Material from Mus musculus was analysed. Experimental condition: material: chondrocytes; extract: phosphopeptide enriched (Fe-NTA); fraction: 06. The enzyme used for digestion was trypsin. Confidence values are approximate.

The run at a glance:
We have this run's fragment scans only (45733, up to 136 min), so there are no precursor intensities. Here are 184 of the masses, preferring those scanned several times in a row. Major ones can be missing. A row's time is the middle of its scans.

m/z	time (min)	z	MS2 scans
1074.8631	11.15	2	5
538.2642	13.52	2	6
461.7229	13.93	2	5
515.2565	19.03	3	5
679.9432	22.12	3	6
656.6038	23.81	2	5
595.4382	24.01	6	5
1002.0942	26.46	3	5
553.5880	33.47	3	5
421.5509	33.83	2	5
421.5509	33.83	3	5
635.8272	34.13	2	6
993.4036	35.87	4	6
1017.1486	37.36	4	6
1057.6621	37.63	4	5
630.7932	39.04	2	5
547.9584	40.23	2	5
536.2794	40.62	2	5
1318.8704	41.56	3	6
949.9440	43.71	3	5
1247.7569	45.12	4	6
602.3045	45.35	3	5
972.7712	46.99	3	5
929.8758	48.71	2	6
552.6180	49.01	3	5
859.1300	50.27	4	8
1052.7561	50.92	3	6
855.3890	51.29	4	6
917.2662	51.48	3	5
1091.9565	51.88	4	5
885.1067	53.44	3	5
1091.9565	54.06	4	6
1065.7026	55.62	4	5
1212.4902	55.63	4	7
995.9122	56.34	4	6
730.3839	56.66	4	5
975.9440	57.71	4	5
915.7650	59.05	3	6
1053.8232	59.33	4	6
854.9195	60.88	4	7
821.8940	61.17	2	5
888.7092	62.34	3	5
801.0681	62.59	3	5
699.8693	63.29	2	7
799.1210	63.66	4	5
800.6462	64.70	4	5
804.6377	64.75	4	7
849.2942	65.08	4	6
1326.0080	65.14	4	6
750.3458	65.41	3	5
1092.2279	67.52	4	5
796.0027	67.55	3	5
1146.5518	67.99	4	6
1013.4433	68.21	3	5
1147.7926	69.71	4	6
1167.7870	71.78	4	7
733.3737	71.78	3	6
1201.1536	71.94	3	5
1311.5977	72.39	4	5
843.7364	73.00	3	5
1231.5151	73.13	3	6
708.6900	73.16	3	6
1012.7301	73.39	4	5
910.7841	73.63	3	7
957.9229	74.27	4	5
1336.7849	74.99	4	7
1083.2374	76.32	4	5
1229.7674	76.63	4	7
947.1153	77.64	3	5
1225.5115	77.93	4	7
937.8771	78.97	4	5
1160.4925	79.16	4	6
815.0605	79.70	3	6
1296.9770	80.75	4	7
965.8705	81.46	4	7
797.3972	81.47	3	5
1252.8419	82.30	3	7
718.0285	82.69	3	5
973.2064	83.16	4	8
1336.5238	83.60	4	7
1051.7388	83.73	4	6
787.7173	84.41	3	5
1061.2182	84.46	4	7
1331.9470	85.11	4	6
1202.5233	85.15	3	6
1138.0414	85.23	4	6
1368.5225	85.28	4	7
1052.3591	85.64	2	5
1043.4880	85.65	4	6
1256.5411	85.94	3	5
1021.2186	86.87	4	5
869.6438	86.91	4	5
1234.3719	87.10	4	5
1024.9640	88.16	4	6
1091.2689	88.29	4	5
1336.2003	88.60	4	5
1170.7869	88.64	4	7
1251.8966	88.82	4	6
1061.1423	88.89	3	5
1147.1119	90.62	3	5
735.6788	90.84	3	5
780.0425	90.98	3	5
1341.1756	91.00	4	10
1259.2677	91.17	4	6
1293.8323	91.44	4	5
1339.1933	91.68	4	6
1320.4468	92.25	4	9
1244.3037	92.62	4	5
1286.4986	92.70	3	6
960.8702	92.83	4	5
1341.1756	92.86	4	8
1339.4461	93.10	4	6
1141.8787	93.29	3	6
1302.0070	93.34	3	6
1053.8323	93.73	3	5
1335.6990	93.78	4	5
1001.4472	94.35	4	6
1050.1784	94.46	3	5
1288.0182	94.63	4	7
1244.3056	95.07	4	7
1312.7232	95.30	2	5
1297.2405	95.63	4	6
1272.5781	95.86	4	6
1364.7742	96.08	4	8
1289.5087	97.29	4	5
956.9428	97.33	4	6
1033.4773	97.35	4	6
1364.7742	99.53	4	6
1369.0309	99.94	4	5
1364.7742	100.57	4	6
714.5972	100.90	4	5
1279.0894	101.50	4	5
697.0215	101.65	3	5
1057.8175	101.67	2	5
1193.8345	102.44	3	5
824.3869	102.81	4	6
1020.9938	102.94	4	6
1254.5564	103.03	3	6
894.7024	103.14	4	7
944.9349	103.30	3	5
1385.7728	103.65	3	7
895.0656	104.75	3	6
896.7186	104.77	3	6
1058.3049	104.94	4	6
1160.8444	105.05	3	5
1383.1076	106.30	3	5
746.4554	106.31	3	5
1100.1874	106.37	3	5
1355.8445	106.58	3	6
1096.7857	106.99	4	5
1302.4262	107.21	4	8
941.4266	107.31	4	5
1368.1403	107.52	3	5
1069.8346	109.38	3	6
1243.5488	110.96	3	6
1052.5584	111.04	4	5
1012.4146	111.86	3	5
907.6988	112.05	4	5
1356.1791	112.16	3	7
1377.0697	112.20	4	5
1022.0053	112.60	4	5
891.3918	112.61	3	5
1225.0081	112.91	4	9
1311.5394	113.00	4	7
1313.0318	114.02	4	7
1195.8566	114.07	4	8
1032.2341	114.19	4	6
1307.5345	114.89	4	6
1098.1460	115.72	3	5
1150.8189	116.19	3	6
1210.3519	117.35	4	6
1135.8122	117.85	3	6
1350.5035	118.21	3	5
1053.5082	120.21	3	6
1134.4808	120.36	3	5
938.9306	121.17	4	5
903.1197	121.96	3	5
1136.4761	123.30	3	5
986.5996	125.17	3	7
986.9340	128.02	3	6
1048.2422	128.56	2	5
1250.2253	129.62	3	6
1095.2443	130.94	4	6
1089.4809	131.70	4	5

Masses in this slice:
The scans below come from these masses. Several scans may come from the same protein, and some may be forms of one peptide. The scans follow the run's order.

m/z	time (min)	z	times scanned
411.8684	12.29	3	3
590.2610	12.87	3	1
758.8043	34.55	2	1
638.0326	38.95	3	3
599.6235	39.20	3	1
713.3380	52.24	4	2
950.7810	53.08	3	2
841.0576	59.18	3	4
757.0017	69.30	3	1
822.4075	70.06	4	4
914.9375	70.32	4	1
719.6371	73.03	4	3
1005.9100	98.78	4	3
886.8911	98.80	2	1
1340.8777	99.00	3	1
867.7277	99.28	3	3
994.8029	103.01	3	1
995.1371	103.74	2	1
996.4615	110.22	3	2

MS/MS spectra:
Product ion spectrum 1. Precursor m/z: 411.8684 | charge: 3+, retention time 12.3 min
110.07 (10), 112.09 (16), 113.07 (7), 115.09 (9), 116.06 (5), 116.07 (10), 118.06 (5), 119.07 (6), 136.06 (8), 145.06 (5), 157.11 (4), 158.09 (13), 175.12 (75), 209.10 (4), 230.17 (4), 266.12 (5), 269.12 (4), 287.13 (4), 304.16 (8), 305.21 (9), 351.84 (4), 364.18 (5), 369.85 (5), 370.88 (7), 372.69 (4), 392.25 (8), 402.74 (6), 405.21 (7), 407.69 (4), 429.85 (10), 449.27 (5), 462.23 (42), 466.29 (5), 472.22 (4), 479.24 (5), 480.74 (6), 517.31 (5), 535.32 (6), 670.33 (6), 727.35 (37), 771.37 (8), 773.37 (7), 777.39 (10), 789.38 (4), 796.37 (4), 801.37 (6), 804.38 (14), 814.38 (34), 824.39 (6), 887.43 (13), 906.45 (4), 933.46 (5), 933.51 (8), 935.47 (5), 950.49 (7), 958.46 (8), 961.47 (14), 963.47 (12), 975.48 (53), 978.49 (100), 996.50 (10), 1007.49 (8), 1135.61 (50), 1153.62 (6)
ID: (tmtpro)-SGS(ph)RGTER, 99%
From: Scaffold attachment factor B1 (Safb, D3YXK2)
What each peak is: 112.09 is imm R-17 | 157.11 is y1-18 | 158.09 is y1-17 | 175.12 is y1 | 287.13 is y2-17 | 304.16 is y2 | 305.21 is cleaved tag | 372.69 is y7-98(2+) | 392.25 is b1 | 405.21 is y3 | 449.27 is b2 | 462.23 is y4

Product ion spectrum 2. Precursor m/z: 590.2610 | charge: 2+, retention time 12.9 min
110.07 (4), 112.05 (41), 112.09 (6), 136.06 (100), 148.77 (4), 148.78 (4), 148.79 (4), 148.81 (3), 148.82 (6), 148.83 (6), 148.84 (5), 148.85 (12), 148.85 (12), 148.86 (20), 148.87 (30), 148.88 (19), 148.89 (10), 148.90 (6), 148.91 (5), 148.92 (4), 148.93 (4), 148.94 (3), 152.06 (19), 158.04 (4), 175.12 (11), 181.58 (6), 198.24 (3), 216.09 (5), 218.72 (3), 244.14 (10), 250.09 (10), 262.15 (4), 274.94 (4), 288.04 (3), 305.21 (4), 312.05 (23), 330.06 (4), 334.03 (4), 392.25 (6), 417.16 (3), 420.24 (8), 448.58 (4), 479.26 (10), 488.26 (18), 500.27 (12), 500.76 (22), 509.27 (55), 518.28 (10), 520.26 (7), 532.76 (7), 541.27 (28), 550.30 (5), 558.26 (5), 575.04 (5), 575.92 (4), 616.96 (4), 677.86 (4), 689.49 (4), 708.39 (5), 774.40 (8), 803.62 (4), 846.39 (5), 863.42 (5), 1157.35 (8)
ID: unidentified

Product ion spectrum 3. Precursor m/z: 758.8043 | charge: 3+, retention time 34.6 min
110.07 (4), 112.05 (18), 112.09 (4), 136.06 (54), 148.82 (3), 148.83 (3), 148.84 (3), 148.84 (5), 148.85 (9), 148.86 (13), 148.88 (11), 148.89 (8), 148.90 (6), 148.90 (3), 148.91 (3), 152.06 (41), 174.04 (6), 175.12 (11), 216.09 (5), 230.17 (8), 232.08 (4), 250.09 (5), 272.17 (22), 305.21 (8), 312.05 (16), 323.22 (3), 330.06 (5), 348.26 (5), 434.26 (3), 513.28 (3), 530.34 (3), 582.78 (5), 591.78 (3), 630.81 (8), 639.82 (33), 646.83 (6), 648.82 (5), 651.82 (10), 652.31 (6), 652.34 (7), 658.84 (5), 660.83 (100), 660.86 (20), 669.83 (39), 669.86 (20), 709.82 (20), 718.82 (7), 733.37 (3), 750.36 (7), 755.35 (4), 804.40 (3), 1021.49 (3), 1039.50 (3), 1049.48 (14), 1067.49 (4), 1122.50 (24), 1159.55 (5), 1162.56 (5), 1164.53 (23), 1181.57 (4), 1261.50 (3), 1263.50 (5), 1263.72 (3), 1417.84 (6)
ID: no confident match

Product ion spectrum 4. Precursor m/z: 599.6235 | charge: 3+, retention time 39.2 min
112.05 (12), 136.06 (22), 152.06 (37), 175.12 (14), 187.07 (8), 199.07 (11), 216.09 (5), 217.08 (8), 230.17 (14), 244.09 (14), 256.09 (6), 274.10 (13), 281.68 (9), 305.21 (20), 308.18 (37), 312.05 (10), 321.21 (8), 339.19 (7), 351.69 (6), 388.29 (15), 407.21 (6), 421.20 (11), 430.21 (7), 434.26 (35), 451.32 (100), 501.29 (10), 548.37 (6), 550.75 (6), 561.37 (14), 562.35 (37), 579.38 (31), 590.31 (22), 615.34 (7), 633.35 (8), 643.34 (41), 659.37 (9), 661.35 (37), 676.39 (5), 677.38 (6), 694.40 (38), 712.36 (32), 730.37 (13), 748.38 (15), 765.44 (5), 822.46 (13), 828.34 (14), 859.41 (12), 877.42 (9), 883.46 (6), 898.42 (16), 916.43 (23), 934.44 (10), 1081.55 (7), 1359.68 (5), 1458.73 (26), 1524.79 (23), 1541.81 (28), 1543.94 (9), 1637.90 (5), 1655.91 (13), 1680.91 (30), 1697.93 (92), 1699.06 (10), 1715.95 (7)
ID: (tmtpro)-ESS(ph)ASEGADQK(tmtpro), 55%; alternatively (tmtpro)-ES(ph)SASEGADQK(tmtpro), 40%
Too few site-determining ions to place the modification firmly.
From: Scaffold attachment factor B1 (Safb, D3YXK2) (or a close relative)
What each peak is (first sequence): 244.09 is int. GAD | 256.09 is int. SEG-18 | 274.10 is int. SEG | 281.68 is y2-17(2+) | 305.21 is cleaved tag | 339.19 is y3-17(2+) | 434.26 is b1 | 451.32 is y1 | 561.37 is y2-18 | 562.35 is y2-17 | 579.38 is y2 | 590.31 is b3-98 | 661.35 is b4-98 | 676.39 is y3-18 | 677.38 is y3-17 | 694.40 is y3 | 748.38 is b5-98 | 765.44 is y4 | 822.46 is y5 | 828.34 is b5-18 | 877.42 is b6-98 | 934.44 is b7-98

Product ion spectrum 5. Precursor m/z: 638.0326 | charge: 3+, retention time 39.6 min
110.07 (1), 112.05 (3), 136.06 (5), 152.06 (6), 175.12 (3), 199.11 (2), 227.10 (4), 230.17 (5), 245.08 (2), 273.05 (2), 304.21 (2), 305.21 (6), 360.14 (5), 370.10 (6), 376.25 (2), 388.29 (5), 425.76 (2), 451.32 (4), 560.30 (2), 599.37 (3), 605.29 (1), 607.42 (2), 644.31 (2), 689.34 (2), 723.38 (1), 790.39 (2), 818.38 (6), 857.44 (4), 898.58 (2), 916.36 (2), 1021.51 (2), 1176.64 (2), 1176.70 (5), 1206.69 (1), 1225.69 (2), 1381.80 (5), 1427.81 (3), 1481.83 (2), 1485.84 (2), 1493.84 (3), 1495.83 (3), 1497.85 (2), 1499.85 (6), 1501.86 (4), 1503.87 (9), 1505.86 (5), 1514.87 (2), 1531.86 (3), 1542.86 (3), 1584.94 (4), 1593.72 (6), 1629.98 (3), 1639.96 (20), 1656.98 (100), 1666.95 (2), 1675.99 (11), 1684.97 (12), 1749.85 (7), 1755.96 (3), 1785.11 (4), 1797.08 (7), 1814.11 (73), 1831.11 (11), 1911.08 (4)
ID: (tmtpro)-ASK(tmtpro)S(ph)QDRK(tmtpro), 45%; alternatively (tmtpro)-AS(ph)K(tmtpro)SQDRK(tmtpro), 40%
Too few site-determining ions to place the modification firmly.
From: Scaffold attachment factor B1 (Safb, D3YXK2)
What each peak is (first sequence): 304.21 is y2(2+) | 305.21 is cleaved tag | 376.25 is b1 | 425.76 is y4(2+) | 451.32 is y1 | 607.42 is y2

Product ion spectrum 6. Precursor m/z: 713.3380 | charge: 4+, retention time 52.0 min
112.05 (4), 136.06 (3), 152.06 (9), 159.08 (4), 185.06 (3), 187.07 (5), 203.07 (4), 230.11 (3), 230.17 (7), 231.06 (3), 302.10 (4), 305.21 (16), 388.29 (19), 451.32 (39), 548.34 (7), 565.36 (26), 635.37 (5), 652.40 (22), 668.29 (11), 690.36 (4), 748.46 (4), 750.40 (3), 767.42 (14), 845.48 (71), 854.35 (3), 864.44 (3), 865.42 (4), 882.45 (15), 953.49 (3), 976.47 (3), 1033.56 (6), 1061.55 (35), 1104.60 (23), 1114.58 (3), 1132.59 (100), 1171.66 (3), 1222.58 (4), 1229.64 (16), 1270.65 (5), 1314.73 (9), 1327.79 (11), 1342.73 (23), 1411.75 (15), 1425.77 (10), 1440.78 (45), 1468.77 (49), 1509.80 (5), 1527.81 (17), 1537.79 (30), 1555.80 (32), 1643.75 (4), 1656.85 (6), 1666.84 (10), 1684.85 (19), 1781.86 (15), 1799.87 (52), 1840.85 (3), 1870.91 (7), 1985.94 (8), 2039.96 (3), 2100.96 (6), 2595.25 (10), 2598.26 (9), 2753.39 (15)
ID: (tmtpro)-TARPN(deam)S(ph)EAPLSGSEDADDSNK(tmtpro), 90%
From: Eukaryotic translation initiation factor 5B (Eif5b, Q05D44)
What each peak is: 159.08 is int. DA-28 | 185.06 is int. DS-18 | 187.07 is int. DA | 203.07 is int. DS | 231.06 is int. DD | 302.10 is int. DAD | 305.21 is cleaved tag | 451.32 is y1 | 548.34 is y2-17 | 565.36 is y2 | 635.37 is y3-17 | 652.40 is y3 | 750.40 is y4-17 | 767.42 is y4 | 845.48 is b5 | 864.44 is y5-18 | 865.42 is y5-17 | 882.45 is y5 | 953.49 is y6 | 1114.58 is b8-98 | 1411.75 is b11-98 | 1468.77 is b12-98 | 1555.80 is b13-98 | 1684.85 is b14-98 | 1799.87 is b15-98 | 1870.91 is b16-98 | 1985.94 is b17-98 | 2100.96 is b18-98

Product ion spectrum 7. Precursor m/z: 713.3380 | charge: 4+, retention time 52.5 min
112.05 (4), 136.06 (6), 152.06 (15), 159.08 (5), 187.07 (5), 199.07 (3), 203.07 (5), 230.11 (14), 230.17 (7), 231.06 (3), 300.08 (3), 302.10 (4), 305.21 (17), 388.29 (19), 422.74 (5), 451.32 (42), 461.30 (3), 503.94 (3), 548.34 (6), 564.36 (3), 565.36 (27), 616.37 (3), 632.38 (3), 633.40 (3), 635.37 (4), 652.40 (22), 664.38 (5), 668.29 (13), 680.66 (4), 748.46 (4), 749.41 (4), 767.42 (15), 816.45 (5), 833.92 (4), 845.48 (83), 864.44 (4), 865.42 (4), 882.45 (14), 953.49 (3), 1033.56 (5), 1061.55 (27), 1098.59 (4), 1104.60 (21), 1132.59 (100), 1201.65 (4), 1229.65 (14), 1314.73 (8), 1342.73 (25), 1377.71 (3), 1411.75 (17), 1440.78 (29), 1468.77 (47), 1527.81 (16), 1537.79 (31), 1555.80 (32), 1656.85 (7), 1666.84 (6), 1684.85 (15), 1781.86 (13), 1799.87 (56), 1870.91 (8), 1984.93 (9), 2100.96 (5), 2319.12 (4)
Same precursor as scan 6. Recurring here: scan 6's b5, y1, y2, y3, y4, y5 and y6.
ID: (tmtpro)-TARPN(deam)S(ph)EAPLSGSEDADDSNK(tmtpro), 90%
From: Eukaryotic translation initiation factor 5B (Eif5b, Q05D44)
What each peak is: 159.08 is int. DA-28 | 187.07 is int. DA | 203.07 is int. DS | 231.06 is int. DD | 302.10 is int. DAD | 305.21 is cleaved tag | 451.32 is y1 | 548.34 is y2-17 | 565.36 is y2 | 616.37 is b3-17 | 633.40 is b3 | 635.37 is y3-17 | 652.40 is y3 | 749.41 is y4-18 | 767.42 is y4 | 845.48 is b5 | 864.44 is y5-18 | 865.42 is y5-17 | 882.45 is y5 | 953.49 is y6 | 1411.75 is b11-98 | 1468.77 is b12-98 | 1555.80 is b13-98 | 1684.85 is b14-98 | 1799.87 is b15-98 | 1870.91 is b16-98 | 2100.96 is b18-98

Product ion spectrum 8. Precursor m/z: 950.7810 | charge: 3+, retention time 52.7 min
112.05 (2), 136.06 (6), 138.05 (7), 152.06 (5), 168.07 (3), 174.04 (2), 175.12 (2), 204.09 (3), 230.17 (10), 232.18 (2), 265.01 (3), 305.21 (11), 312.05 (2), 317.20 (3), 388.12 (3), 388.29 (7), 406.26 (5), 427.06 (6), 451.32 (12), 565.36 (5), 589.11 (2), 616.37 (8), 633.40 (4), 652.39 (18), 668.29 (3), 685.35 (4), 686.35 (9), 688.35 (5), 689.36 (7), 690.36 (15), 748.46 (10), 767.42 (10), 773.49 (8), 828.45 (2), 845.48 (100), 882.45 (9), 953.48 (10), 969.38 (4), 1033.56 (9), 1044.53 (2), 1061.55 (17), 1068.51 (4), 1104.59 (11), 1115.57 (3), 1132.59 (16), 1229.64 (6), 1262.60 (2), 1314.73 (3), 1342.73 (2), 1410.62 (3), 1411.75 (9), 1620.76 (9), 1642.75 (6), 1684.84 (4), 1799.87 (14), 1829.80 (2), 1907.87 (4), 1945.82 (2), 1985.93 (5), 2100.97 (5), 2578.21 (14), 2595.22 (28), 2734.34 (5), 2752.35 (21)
The same neutral mass as scan 6, at another charge. Shared peaks include that scan's b5, y1, y2, y3, y4, y5 and y6.
ID: (tmtpro)-TARPN(deam)S(ph)EAPLSGSEDADDSNK(tmtpro), 90%
From: Eukaryotic translation initiation factor 5B (Eif5b, Q05D44)
What each peak is: 305.21 is cleaved tag | 317.20 is b3(2+) | 406.26 is b1 | 451.32 is y1 | 565.36 is y2 | 616.37 is b3-17 | 633.40 is b3 | 652.39 is y3 | 767.42 is y4 | 828.45 is b5-17 | 845.48 is b5 | 882.45 is y5 | 953.48 is y6 | 1068.51 is y7 | 1410.62 is y11-18 | 1411.75 is b11-98 | 1620.76 is y13-18 | 1684.84 is b14-98 | 1799.87 is b15-98 | 1907.87 is y16-98 | 1985.93 is b17-98 | 2100.97 is b18-98

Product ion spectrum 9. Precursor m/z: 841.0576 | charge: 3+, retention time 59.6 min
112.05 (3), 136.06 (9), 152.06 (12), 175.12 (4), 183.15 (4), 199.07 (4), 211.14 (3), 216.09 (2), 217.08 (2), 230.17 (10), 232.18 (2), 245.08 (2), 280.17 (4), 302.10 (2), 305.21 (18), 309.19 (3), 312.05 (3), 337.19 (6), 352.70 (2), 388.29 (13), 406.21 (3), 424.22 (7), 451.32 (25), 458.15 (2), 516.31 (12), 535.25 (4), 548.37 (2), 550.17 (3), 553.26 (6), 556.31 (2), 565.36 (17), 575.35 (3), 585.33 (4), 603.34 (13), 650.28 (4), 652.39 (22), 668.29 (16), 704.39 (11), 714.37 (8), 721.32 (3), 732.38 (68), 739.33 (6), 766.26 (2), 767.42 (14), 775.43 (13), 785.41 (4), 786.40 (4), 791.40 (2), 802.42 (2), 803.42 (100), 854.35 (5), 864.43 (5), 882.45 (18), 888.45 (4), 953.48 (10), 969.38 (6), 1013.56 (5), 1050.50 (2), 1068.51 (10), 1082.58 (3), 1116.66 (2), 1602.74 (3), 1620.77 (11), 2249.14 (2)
Relative to scan 8, this peptide measures about 329.17 Da lighter. Shared peaks include that scan's y1, y2, y3, y4, y5, y6 and y7. Shifted by that mass: scan 8's b5 to 516.31 (b2 here).
ID: (tmtpro)-PNSEAPLS(ph)GSEDADDSNK(tmtpro), 65%; alternatively (tmtpro)-PNSEAPLSGS(ph)EDADDSNK(tmtpro), 35%
Too few site-determining ions to place the modification firmly.
From: Eukaryotic translation initiation factor 5B (Eif5b, Q05D44)
What each peak is (first sequence): 183.15 is int. PL-28 | 199.07 is int. SE-18 | 211.14 is int. PL | 217.08 is int. SE | 245.08 is int. ED | 302.10 is int. DAD | 305.21 is cleaved tag | 451.32 is y1 | 516.31 is b2 | 565.36 is y2 | 575.35 is a3 | 585.33 is b3-18 | 603.34 is b3 | 652.39 is y3 | 704.39 is a4 | 714.37 is b4-18 | 732.38 is b4 | 767.42 is y4 | 775.43 is a5 | 785.41 is b5-18 | 786.40 is b5-17 | 803.42 is b5 | 882.45 is y5 | 953.48 is y6 | 1013.56 is b7 | 1050.50 is y7-18 | 1068.51 is y7 | 1082.58 is b8-98 | 1620.77 is y13-98

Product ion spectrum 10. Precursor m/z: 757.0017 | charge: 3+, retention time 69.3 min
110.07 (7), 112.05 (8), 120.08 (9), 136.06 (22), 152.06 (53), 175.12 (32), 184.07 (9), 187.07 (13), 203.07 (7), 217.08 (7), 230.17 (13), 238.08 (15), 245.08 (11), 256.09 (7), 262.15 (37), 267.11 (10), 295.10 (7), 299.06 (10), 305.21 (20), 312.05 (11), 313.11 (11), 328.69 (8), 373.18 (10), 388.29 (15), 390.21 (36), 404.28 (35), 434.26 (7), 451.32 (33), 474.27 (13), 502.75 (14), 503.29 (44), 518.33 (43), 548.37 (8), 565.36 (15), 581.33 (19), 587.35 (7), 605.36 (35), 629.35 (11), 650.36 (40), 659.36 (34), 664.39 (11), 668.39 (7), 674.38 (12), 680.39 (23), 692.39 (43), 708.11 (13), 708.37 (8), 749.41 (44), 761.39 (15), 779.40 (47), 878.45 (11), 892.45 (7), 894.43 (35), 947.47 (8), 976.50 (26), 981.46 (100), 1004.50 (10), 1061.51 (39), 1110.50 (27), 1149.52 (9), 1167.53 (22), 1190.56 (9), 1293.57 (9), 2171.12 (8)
ID: (tmtpro)-VNSSGES(ph)GGESDEFLQSR, 99%
From: Eukaryotic translation initiation factor 5B (Eif5b, Q05D44)
What each peak is: 120.08 is imm F | 175.12 is y1 | 187.07 is int. GE | 203.07 is int. SD | 217.08 is int. ES | 245.08 is int. DE | 262.15 is y2 | 305.21 is cleaved tag | 373.18 is y3-17 | 390.21 is y3 | 404.28 is b1 | 503.29 is y4 | 518.33 is b2 | 587.35 is b3-18 | 605.36 is b3 | 650.36 is y5 | 664.39 is a4 | 674.38 is b4-18 | 692.39 is b4 | 749.41 is b5 | 761.39 is y6-18 | 779.40 is y6 | 878.45 is b6 | 894.43 is y7 | 947.47 is b7-98 | 981.46 is y8 | 1004.50 is b8-98 | 1061.51 is b9-98 | 1110.50 is y9 | 1149.52 is y10-18 | 1167.53 is y10 | 1190.56 is b10-98 | 1293.57 is y12-98

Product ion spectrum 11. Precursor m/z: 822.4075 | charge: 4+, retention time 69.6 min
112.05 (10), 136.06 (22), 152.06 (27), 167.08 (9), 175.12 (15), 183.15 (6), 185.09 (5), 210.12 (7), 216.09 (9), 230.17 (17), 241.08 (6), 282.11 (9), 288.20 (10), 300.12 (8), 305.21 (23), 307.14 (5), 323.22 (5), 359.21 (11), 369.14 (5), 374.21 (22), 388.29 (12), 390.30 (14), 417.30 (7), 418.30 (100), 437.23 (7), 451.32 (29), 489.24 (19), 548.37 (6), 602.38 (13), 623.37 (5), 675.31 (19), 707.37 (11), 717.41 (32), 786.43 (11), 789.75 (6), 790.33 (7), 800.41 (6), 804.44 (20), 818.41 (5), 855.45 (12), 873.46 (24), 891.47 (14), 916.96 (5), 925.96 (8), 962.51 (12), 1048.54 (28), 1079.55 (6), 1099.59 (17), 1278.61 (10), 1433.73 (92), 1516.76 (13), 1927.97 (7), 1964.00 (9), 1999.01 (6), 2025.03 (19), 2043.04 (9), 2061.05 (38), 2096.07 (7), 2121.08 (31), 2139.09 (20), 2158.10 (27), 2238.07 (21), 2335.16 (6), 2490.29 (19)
ID: (tmtpro)-LPSDSSAS(ph)PPLSQTTPNK(tmtpro)DADDQAR, 99%
From: Protein phosphatase EYA3 (Eya3, P97480)
What each peak is: 167.08 is int. PS-18 | 175.12 is y1 | 185.09 is int. PS | 282.11 is int. PSD-18 | 300.12 is int. PSD | 305.21 is cleaved tag | 374.21 is y3 | 390.30 is a1 | 418.30 is b1 | 489.24 is y4 | 602.38 is b3 | 675.31 is y6 | 717.41 is b4 | 786.43 is b5-18 | 790.33 is y7 | 804.44 is b5 | 818.41 is y12(2+) | 873.46 is b6-18 | 891.47 is b6 | 916.96 is y14-18(2+) | 925.96 is y14(2+) | 962.51 is b7 | 1079.55 is y17(2+) | 1433.73 is y10 | 1516.76 is y11-18 | 1964.00 is y15 | 2043.04 is y16-18 | 2061.05 is y16 | 2158.10 is y17

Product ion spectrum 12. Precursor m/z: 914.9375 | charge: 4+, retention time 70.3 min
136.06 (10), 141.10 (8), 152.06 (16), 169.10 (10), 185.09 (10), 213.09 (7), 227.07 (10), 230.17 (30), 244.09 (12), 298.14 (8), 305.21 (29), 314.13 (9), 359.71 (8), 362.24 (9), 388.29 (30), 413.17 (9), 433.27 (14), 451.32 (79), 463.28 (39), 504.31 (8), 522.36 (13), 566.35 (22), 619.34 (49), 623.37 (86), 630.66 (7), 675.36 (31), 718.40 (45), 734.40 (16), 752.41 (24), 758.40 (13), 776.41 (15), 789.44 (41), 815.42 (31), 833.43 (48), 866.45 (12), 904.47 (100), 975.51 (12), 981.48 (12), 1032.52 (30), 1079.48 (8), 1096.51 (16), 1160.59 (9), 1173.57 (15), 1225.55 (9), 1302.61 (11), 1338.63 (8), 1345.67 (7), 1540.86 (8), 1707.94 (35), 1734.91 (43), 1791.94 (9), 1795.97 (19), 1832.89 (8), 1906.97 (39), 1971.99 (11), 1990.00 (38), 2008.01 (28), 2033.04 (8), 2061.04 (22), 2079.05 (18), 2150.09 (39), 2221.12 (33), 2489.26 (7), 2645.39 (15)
ID: (tmtpro)-GTPDTGAAS(ph)EEK(tmtpro)GDTAAALEDDNEGDK(tmtpro), 98%
From: Eukaryotic translation initiation factor 5B (Eif5b, Q05D44)
What each peak is: 185.09 is int. PD-28 | 213.09 is int. PD | 244.09 is int. NE | 305.21 is cleaved tag | 362.24 is b1 | 451.32 is y1 | 463.28 is b2 | 566.35 is y2 | 623.37 is y3 | 675.36 is b4 | 734.40 is y4-18 | 752.41 is y4 | 758.40 is b5-18 | 776.41 is b5 | 815.42 is b6-18 | 833.43 is b6 | 866.45 is y5 | 904.47 is b7 | 975.51 is b8 | 981.48 is y6 | 1079.48 is y7-17 | 1096.51 is y7 | 1173.57 is b10-98 | 1225.55 is y8 | 1302.61 is b11-98 | 1338.63 is y9 | 1734.91 is b12-98 | 1791.94 is b13-98 | 1832.89 is b12 | 1906.97 is b14-98 | 2008.01 is b15-98 | 2079.05 is b16-98 | 2150.09 is b17-98 | 2221.12 is b18-98

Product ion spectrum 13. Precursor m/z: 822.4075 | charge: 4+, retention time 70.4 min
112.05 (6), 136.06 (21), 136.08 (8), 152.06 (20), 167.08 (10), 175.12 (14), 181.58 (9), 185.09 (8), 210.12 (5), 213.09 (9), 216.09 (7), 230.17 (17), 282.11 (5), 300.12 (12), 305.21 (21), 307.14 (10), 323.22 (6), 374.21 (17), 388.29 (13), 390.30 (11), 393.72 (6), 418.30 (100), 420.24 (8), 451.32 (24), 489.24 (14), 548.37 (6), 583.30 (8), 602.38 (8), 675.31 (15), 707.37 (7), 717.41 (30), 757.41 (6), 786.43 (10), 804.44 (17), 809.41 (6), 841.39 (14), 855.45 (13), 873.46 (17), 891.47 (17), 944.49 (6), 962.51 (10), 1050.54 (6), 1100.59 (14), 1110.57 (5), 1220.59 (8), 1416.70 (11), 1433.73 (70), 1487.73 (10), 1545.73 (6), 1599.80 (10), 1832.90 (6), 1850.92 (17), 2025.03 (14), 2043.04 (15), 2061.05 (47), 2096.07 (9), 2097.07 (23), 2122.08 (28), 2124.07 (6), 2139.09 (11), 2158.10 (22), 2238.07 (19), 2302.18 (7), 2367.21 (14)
Same precursor as scan 11. The peaks in common include scan 11's b7, y1, y3, y4, y6, y10, y16 and y17.
ID: (tmtpro)-LPSDSSAS(ph)PPLSQTTPNK(tmtpro)DADDQAR, 55%; alternatively (tmtpro)-LPSDSSASPPLSQTT(ph)PNK(tmtpro)DADDQAR, 30%; alternatively (tmtpro)-LPSDSSASPPLSQT(ph)TPNK(tmtpro)DADDQAR, 10%
Too few site-determining ions to place the modification firmly.
From: Protein phosphatase EYA3 (Eya3, P97480)
What each peak is (first sequence): 167.08 is int. PS-18 | 175.12 is y1 | 185.09 is int. PS | 282.11 is int. PSD-18 | 300.12 is int. PSD | 305.21 is cleaved tag | 374.21 is y3 | 390.30 is a1 | 418.30 is b1 | 489.24 is y4 | 602.38 is b3 | 675.31 is y6 | 717.41 is b4 | 786.43 is b5-18 | 804.44 is b5 | 809.41 is y12-18(2+) | 873.46 is b6-18 | 891.47 is b6 | 944.49 is b7-18 | 962.51 is b7 | 1416.70 is y10-17 | 1433.73 is y10 | 1832.90 is y14-18 | 1850.92 is y14 | 2043.04 is y16-18 | 2061.05 is y16 | 2158.10 is y17

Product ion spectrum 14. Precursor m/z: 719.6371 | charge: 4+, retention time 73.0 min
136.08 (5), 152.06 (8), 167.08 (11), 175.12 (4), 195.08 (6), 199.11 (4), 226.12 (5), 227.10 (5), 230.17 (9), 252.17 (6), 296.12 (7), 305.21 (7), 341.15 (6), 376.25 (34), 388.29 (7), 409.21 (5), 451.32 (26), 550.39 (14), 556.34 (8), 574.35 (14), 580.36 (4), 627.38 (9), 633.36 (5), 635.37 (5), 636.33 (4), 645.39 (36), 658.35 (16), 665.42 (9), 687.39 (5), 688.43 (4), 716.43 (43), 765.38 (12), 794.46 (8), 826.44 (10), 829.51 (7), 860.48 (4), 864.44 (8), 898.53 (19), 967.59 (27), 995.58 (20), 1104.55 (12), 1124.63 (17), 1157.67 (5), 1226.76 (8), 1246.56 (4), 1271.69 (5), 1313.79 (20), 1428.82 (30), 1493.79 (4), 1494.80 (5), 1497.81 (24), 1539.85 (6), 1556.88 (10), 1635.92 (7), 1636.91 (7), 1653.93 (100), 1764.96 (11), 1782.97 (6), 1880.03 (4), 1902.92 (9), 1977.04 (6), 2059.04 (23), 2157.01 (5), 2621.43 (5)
ID: (tmtpro)-APTAALS(ph)PEPQDSK(tmtpro)EDVK(tmtpro), 99%
From: Scaffold attachment factor B1 (Safb, D3YXK2) (or a close relative)
What each peak is: 199.11 is int. PT | 226.12 is int. PQ | 227.10 is int. PE | 305.21 is cleaved tag | 341.15 is int. PQD | 376.25 is b1 | 451.32 is y1 | 550.39 is y2 | 556.34 is b3-18 | 574.35 is b3 | 627.38 is b4-18 | 635.37 is int. DSK(tmtpro) | 645.39 is b4 | 665.42 is y3 | 688.43 is a5 | 716.43 is b5 | 794.46 is y4 | 829.51 is b6 | 860.48 is int. PQDSK(tmtpro) | 898.53 is b7-98 | 995.58 is b8-98 | 1124.63 is b9-98 | 1226.76 is y5 | 1313.79 is y6 | 1428.82 is y7 | 1539.85 is y8-17 | 1556.88 is y8 | 1635.92 is y9-18 | 1636.91 is y9-17 | 1653.93 is y9 | 1764.96 is y10-18 | 1782.97 is y10 | 1880.03 is y11

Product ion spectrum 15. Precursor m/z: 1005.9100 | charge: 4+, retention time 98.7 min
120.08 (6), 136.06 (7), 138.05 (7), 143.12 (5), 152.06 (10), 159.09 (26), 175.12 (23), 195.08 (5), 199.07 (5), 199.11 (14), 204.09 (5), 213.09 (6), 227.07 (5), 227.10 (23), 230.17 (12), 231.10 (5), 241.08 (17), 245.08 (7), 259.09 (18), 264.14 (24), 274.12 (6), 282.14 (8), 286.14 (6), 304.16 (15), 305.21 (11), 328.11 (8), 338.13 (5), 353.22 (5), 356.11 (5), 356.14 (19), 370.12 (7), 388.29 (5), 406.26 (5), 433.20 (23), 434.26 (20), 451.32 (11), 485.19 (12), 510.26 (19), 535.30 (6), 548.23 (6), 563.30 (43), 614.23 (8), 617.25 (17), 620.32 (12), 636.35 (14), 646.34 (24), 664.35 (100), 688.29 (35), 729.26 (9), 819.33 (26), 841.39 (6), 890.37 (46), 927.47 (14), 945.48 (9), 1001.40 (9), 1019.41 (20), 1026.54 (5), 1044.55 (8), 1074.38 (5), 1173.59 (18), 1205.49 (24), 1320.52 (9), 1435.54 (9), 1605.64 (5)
ID: (tmtpro)-EETPPSVEPEEEEDTEDAGLDDWEAMAS(ph)DEER, 99%
From: Eukaryotic translation initiation factor 5B (Eif5b, Q05D44)
What each peak is: 159.09 is imm W | 175.12 is y1 | 199.11 is int. TP | 213.09 is int. ET-18 | 227.07 is int. ED-18 | 227.10 is int. EP | 231.10 is int. ET | 241.08 is int. EE-18 | 245.08 is int. ED | 259.09 is int. EE | 264.14 is int. PPS-18 | 282.14 is int. PPS | 304.16 is y2 | 305.21 is cleaved tag | 338.13 is int. EPE-18 | 356.14 is int. EPE | 406.26 is a1 | 433.20 is y3 | 434.26 is b1 | 485.19 is int. EPEE | 510.26 is int. PPSVE | 535.30 is a2 | 548.23 is y4 | 563.30 is b2 | 614.23 is int. PEEEE | 617.25 is y5-98 | 636.35 is a3 | 646.34 is b3-18 | 664.35 is b3 | 688.29 is y6-98 | 729.26 is int. PEEEED | 819.33 is y7-98 | 890.37 is y8-98 | 927.47 is b6-18 | 945.48 is b6 | 1019.41 is y9-98 | 1026.54 is b7-18 | 1044.55 is b7 | 1173.59 is b8 | 1205.49 is y10-98 | 1320.52 is y11-98 | 1435.54 is y12-98 | 1605.64 is y14-98

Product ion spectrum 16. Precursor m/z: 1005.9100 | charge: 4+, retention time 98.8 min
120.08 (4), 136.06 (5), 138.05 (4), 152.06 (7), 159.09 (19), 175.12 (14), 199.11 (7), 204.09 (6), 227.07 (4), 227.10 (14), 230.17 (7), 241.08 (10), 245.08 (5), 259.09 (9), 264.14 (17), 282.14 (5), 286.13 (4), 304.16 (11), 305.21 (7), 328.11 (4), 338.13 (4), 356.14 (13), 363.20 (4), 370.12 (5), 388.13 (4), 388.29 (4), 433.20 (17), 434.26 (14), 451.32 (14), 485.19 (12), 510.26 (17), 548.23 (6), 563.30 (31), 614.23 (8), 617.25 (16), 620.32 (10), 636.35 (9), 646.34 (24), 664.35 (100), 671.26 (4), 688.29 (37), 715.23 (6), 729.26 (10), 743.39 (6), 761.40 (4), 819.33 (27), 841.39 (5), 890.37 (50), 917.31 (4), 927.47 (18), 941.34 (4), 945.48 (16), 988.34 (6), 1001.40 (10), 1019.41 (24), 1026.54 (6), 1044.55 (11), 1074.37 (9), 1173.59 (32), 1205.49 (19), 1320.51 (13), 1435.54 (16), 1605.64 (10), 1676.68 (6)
Same precursor as scan 15 and at about the same time. The peaks in common include scan 15's b3, b6, b7, b8, y1, y2, y3 and y4.
ID: (tmtpro)-EETPPSVEPEEEEDTEDAGLDDWEAMAS(ph)DEER, 99%
From: Eukaryotic translation initiation factor 5B (Eif5b, Q05D44)
What each peak is: 159.09 is imm W | 175.12 is y1 | 199.11 is int. TP | 227.07 is int. ED-18 | 227.10 is int. EP | 241.08 is int. EE-18 | 245.08 is int. ED | 259.09 is int. EE | 264.14 is int. PPS-18 | 282.14 is int. PPS | 304.16 is y2 | 305.21 is cleaved tag | 338.13 is int. EPE-18 | 356.14 is int. EPE | 370.12 is int. EEE-18 | 388.13 is int. EEE | 433.20 is y3 | 434.26 is b1 | 485.19 is int. EPEE | 510.26 is int. PPSVE | 548.23 is y4 | 563.30 is b2 | 614.23 is int. PEEEE | 617.25 is y5-98 | 636.35 is a3 | 646.34 is b3-18 | 664.35 is b3 | 688.29 is y6-98 | 715.23 is y5 | 729.26 is int. PEEEED | 743.39 is b4-18 | 761.40 is b4 | 819.33 is y7-98 | 890.37 is y8-98 | 917.31 is y7 | 927.47 is b6-18 | 945.48 is b6 | 988.34 is y8 | 1001.40 is parent-18(4+) | 1019.41 is y9-98 | 1026.54 is b7-18 | 1044.55 is b7 | 1173.59 is b8 | 1205.49 is y10-98 | 1320.51 is y11-98 | 1435.54 is y12-98 | 1605.64 is y14-98 | 1676.68 is y15-98

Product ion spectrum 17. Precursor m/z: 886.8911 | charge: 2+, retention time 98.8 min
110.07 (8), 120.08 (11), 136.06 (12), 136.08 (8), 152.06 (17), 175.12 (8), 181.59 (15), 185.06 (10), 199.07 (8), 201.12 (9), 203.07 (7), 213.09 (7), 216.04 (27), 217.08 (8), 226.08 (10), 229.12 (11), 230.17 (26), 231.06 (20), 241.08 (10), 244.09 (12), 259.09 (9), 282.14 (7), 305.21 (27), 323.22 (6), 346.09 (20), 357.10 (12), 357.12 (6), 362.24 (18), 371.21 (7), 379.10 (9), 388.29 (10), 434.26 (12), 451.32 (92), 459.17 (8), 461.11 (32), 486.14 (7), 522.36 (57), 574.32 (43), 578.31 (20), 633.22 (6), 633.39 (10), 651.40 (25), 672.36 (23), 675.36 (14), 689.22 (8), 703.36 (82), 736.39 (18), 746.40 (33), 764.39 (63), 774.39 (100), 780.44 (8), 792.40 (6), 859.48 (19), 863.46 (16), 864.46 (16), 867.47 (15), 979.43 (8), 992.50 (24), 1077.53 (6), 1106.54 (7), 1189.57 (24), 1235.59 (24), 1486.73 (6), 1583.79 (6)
ID: (tmtpro)-ESGWVENEIYY(ph), 90%
From: Layilin (Layn, Q8C351)
What each peak is: 136.08 is imm Y | 216.04 is imm Y(ph) | 305.21 is cleaved tag | 434.26 is b1 | 578.31 is b3 | 736.39 is a4 | 764.39 is b4 | 863.46 is b5 | 864.46 is b5 isotope | 992.50 is b6 | 1106.54 is b7 | 1235.59 is b8

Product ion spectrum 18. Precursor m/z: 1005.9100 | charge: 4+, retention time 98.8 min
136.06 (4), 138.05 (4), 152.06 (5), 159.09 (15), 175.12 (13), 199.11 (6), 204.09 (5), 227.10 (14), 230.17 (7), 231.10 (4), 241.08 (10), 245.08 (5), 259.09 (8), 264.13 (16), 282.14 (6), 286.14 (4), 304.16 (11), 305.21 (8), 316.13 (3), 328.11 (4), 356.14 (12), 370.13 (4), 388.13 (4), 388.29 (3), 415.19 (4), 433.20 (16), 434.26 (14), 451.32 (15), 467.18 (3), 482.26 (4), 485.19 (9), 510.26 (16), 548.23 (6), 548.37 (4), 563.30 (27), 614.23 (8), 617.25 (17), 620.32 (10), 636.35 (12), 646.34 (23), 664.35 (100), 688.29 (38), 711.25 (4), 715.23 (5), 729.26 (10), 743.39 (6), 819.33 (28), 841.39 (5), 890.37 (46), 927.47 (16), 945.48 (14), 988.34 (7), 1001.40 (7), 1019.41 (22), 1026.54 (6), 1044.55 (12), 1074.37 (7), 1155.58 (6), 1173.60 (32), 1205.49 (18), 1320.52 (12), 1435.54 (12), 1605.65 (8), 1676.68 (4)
Same precursor as scan 15 and at about the same time. The peaks in common include scan 15's b3, b6, b7, b8, y1, y2, y3 and y4.
ID: (tmtpro)-EETPPSVEPEEEEDTEDAGLDDWEAMAS(ph)DEER, 99%
From: Eukaryotic translation initiation factor 5B (Eif5b, Q05D44)
What each peak is: 159.09 is imm W | 175.12 is y1 | 199.11 is int. TP | 227.10 is int. EP | 231.10 is int. ET | 241.08 is int. EE-18 | 245.08 is int. ED | 259.09 is int. EE | 264.13 is int. PPS-18 | 282.14 is int. PPS | 304.16 is y2 | 305.21 is cleaved tag | 316.13 is int. WE | 356.14 is int. EPE | 370.13 is int. EEE-18 | 388.13 is int. EEE | 415.19 is y3-18 | 433.20 is y3 | 434.26 is b1 | 485.19 is int. EPEE | 510.26 is int. PPSVE | 548.23 is y4 | 563.30 is b2 | 614.23 is int. PEEEE | 617.25 is y5-98 | 636.35 is a3 | 646.34 is b3-18 | 664.35 is b3 | 688.29 is y6-98 | 715.23 is y5 | 729.26 is int. PEEEED | 743.39 is b4-18 | 819.33 is y7-98 | 890.37 is y8-98 | 927.47 is b6-18 | 945.48 is b6 | 988.34 is y8 | 1001.40 is parent-18(4+) | 1019.41 is y9-98 | 1026.54 is b7-18 | 1044.55 is b7 | 1155.58 is b8-18 | 1173.60 is b8 | 1205.49 is y10-98 | 1320.52 is y11-98 | 1435.54 is y12-98 | 1605.65 is y14-98 | 1676.68 is y15-98

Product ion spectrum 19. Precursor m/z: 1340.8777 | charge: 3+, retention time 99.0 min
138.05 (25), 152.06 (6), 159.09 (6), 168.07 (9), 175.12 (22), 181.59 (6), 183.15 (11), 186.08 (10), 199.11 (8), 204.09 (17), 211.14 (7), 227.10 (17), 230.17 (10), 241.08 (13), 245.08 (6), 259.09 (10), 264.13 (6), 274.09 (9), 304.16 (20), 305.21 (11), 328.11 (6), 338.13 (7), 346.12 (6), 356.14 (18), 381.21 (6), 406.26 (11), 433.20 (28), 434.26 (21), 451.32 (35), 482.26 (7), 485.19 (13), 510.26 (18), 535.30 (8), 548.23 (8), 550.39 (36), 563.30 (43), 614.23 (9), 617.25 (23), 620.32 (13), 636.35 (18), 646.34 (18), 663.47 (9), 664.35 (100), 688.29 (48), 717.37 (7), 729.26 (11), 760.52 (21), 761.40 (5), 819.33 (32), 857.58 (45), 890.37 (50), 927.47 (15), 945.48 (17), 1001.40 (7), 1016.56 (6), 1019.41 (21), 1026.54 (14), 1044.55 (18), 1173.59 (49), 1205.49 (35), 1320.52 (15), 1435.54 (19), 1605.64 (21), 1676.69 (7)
The same neutral mass as scan 15, at another charge and at about the same time. Recurring here: scan 15's b3, b6, b7, b8, y1, y2, y3 and y4.
ID: (tmtpro)-EETPPSVEPEEEEDTEDAGLDDWEAMAS(ph)DEER, 99%
From: Eukaryotic translation initiation factor 5B (Eif5b, Q05D44)
What each peak is: 159.09 is imm W | 175.12 is y1 | 199.11 is int. TP | 227.10 is int. EP | 241.08 is int. EE-18 | 245.08 is int. ED | 259.09 is int. EE | 304.16 is y2 | 305.21 is cleaved tag | 328.11 is int. EDT-18 | 338.13 is int. EPE-18 | 346.12 is int. EDT | 356.14 is int. EPE | 381.21 is int. PPSV | 406.26 is a1 | 433.20 is y3 | 434.26 is b1 | 485.19 is int. EPEE | 510.26 is int. PPSVE | 535.30 is a2 | 548.23 is y4 | 563.30 is b2 | 614.23 is int. PEEEE | 617.25 is y5-98 | 636.35 is a3 | 646.34 is b3-18 | 664.35 is b3 | 688.29 is y6-98 | 729.26 is int. PEEEED | 761.40 is b4 | 819.33 is y7-98 | 890.37 is y8-98 | 927.47 is b6-18 | 945.48 is b6 | 1016.56 is a7 | 1019.41 is y9-98 | 1026.54 is b7-18 | 1044.55 is b7 | 1173.59 is b8 | 1205.49 is y10-98 | 1320.52 is y11-98 | 1435.54 is y12-98 | 1605.64 is y14-98 | 1676.69 is y15-98

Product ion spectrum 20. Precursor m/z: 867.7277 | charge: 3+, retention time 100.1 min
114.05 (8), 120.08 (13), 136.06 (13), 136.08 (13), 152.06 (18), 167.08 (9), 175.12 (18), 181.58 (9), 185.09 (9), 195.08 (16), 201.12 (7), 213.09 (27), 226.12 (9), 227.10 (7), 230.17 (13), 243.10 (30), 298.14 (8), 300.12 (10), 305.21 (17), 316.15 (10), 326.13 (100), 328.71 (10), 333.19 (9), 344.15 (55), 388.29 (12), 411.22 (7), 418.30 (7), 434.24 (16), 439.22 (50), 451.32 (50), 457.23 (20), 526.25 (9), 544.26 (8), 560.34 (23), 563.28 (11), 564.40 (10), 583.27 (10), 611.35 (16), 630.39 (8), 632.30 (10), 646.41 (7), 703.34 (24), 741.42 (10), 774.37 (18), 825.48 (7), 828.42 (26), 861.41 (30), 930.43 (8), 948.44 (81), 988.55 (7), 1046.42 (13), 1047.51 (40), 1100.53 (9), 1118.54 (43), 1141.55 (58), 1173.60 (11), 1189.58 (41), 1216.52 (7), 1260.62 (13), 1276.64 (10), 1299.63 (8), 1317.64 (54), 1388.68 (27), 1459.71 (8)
ID: (ac)-AETLSGLGDASAAGAAAVSSAAS(ph)ETGTR, 99%
From: Scaffold attachment factor B1 (Safb, D3YXK2)
What each peak is: 114.05 is b1 | 175.12 is y1 | 201.12 is int. LS | 243.10 is b2 | 316.15 is a3 | 326.13 is b3-18 | 333.19 is y3 | 344.15 is b3 | 434.24 is y4 | 439.22 is b4-18 | 457.23 is b4 | 526.25 is b5-18 | 544.26 is b5 | 563.28 is y5 | 583.27 is b6-18 | 632.30 is y6-98 | 703.34 is y7-98 | 774.37 is y8-98 | 861.41 is y9-98 | 948.44 is y10-98 | 1046.42 is y10 | 1047.51 is y11-98 | 1118.54 is y12-98 | 1189.58 is y13-98 | 1216.52 is y12 | 1260.62 is y14-98 | 1317.64 is y15-98 | 1388.68 is y16-98 | 1459.71 is y17-98

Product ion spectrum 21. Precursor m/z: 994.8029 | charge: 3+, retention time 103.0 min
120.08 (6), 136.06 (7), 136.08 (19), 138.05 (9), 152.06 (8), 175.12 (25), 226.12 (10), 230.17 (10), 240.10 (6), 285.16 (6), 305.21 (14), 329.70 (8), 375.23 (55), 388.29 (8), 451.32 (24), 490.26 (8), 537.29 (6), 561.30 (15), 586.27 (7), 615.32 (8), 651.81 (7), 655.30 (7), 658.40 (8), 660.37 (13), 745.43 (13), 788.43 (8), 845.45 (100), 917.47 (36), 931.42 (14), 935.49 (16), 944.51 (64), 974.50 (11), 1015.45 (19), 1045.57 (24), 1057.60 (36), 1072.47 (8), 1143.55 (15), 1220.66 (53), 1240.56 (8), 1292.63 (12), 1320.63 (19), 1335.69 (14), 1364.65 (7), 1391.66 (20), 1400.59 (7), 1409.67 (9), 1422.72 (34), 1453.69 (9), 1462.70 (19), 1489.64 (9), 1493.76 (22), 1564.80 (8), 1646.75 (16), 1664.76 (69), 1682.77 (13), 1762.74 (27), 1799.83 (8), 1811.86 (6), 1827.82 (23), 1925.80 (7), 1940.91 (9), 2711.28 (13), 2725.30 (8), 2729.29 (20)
ID: (tmtpro)-RQS(ph)SGDGVSC(cam)AASDYLVGQVADSLR, 90%; alternatively (tmtpro)-RQSS(ph)GDGVSC(cam)AASDYLVGQVADSLR, 5%
Too few site-determining ions to place the modification firmly.
From: RNA-binding protein 34 (Rbm34, Q8C5L7)
What each peak is (first sequence): 136.08 is imm Y | 175.12 is y1 | 285.16 is int. VGQ | 305.21 is cleaved tag | 329.70 is b3-98(2+) | 375.23 is y3 | 490.26 is y4 | 537.29 is b8-98(2+) | 561.30 is y5 | 586.27 is b8(2+) | 658.40 is b3-98 | 660.37 is y6 | 745.43 is b4-98 | 788.43 is y7 | 845.45 is y8 | 917.47 is b6-98 | 944.51 is y9 | 974.50 is b7-98 | 1015.45 is b6 | 1057.60 is y10 | 1072.47 is b7 | 1220.66 is y11 | 1240.56 is b9-18 | 1320.63 is b10-98 | 1335.69 is y12 | 1391.66 is b11-98 | 1400.59 is b10-18 | 1422.72 is y13 | 1462.70 is b12-98 | 1489.64 is b11 | 1493.76 is y14 | 1564.80 is y15 | 1664.76 is b14-98 | 1762.74 is b14 | 1811.86 is y17 | 1827.82 is b15-98 | 1925.80 is b15 | 1940.91 is b16-98

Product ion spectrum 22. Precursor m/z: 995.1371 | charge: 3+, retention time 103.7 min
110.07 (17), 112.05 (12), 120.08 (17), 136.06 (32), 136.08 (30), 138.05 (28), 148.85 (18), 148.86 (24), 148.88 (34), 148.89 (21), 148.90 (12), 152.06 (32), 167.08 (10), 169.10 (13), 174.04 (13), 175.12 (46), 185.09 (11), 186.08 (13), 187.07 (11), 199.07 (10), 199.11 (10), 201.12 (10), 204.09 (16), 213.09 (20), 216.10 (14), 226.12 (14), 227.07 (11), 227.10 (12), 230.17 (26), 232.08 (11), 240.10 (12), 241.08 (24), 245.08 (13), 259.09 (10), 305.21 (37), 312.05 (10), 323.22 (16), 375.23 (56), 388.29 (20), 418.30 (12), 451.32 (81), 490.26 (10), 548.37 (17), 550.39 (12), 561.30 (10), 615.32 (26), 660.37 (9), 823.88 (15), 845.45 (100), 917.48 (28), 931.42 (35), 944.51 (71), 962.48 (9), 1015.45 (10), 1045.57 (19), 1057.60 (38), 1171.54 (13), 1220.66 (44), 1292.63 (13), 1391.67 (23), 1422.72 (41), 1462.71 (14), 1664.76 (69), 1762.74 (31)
ID: (tmtpro)-RQSS(ph)GDGVSC(cam)AASDYLVGQVADSLR isolated at M+1, 60%; alternatively (tmtpro)-RQS(ph)SGDGVSC(cam)AASDYLVGQVADSLR isolated at M+1, 40%
Too few site-determining ions to place the modification firmly.
From: RNA-binding protein 34 (Rbm34, Q8C5L7)
What each peak is (first sequence): 136.08 is imm Y | 175.12 is y1 | 187.07 is int. AD | 201.12 is int. SL | 216.10 is int. QS | 305.21 is cleaved tag | 375.23 is y3 | 490.26 is y4 | 561.30 is y5 | 660.37 is y6 | 845.45 is y8 | 917.48 is b6-98 | 944.51 is y9 | 1015.45 is b6 | 1057.60 is y10 | 1171.54 is b8 | 1220.66 is y11 | 1391.67 is b11-98 | 1422.72 is y13 | 1462.71 is b12-98 | 1664.76 is b14-98 | 1762.74 is b14

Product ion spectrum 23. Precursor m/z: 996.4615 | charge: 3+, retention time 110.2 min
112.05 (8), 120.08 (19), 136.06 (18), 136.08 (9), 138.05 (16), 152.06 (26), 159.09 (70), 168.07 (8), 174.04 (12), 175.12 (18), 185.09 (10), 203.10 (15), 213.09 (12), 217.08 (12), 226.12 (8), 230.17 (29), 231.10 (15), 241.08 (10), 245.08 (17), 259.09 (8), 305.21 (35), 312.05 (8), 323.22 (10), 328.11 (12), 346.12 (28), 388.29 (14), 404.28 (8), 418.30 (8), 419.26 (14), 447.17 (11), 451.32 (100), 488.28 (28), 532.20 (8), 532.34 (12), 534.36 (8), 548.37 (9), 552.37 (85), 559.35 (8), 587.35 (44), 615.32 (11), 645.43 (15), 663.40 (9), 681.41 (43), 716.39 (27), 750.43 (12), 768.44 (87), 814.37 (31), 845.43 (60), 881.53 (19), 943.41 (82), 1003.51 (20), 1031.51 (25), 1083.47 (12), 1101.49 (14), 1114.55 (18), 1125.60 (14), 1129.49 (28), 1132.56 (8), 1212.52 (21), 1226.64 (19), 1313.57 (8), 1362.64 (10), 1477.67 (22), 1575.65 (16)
ID: (tmtpro)-NS(ph)VEEWTTEDWTEDLSETK(tmtpro), 99%
From: Ubiquitin-associated protein 2 (Ubap2, Q91VX2)
What each peak is: 159.09 is imm W | 185.09 is int. TT-18 | 203.10 is int. TT | 213.09 is int. TE-18 | 217.08 is int. SE | 231.10 is int. TE | 241.08 is int. EE-18 | 245.08 is int. ED | 259.09 is int. EE | 305.21 is cleaved tag | 328.11 is int. TED-18 | 346.12 is int. TED | 419.26 is b1 | 447.17 is int. TTED | 451.32 is y1 | 488.28 is b2-98 | 532.20 is int. TEDW | 534.36 is y2-18 | 552.37 is y2 | 587.35 is b3-98 | 663.40 is y3-18 | 681.41 is y3 | 716.39 is b4-98 | 750.43 is y4-18 | 768.44 is y4 | 814.37 is b4 | 845.43 is b5-98 | 881.53 is y5 | 943.41 is b5 | 1031.51 is b6-98 | 1101.49 is a6 | 1125.60 is y7 | 1129.49 is b6 | 1132.56 is b7-98 | 1212.52 is b7-18 | 1226.64 is y8 | 1313.57 is b8-18 | 1362.64 is b9-98 | 1477.67 is b10-98 | 1575.65 is b10

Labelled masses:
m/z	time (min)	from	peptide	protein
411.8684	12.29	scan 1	(tmtpro)-SGS(ph)RGTER	Safb
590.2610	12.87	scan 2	unknown	-
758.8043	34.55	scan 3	unknown	-
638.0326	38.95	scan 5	(tmtpro)-ASK(tmtpro)S(ph)QDRK(tmtpro) (site uncertain)	Safb
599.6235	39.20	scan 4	(tmtpro)-ESS(ph)ASEGADQK(tmtpro) (site uncertain)	Safb (or a close relative)
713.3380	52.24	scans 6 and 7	(tmtpro)-TARPN(deam)S(ph)EAPLSGSEDADDSNK(tmtpro)	Eif5b
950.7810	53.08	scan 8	(tmtpro)-TARPN(deam)S(ph)EAPLSGSEDADDSNK(tmtpro)	Eif5b
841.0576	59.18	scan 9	(tmtpro)-PNSEAPLS(ph)GSEDADDSNK(tmtpro) (site uncertain)	Eif5b
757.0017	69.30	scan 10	(tmtpro)-VNSSGES(ph)GGESDEFLQSR	Eif5b
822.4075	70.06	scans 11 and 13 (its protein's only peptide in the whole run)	(tmtpro)-LPSDSSAS(ph)PPLSQTTPNK(tmtpro)DADDQAR	Eya3 (rests on one peptide)
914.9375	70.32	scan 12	(tmtpro)-GTPDTGAAS(ph)EEK(tmtpro)GDTAAALEDDNEGDK(tmtpro)	Eif5b
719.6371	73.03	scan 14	(tmtpro)-APTAALS(ph)PEPQDSK(tmtpro)EDVK(tmtpro)	Safb (or a close relative)
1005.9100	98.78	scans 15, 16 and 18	(tmtpro)-EETPPSVEPEEEEDTEDAGLDDWEAMAS(ph)DEER	Eif5b
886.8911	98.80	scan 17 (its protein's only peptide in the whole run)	(tmtpro)-ESGWVENEIYY(ph)	Layn (rests on one peptide)
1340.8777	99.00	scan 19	(tmtpro)-EETPPSVEPEEEEDTEDAGLDDWEAMAS(ph)DEER	Eif5b
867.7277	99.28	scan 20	(ac)-AETLSGLGDASAAGAAAVSSAAS(ph)ETGTR	Safb
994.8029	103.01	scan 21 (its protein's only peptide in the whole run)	(tmtpro)-RQS(ph)SGDGVSC(cam)AASDYLVGQVADSLR (site uncertain)	Rbm34 (rests on one peptide)
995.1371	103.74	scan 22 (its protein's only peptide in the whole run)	(tmtpro)-RQSS(ph)GDGVSC(cam)AASDYLVGQVADSLR isolated at M+1 (site uncertain)	Rbm34 (rests on one peptide)
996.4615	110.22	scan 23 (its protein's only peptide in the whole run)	(tmtpro)-NS(ph)VEEWTTEDWTEDLSETK(tmtpro)	Ubap2 (rests on one peptide)

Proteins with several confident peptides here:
- Scans 1, 4, 5, 14 and 20: 5 peptides of Scaffold attachment factor B1 (Safb, D3YXK2). These scans cover residues 2-29, 360-377, 393-403, 577-584 and 608-615 of its 937 residues. 2 of the peptides could also come from a close relative.
- Scans 6, 7, 8, 9, 10, 12, 15, 16, 18 and 19: 5 peptides of Eukaryotic translation initiation factor 5B (Eif5b, Q05D44). These scans cover residues 127-147, 181-198, 286-312 and 483-514 of its 1216 residues.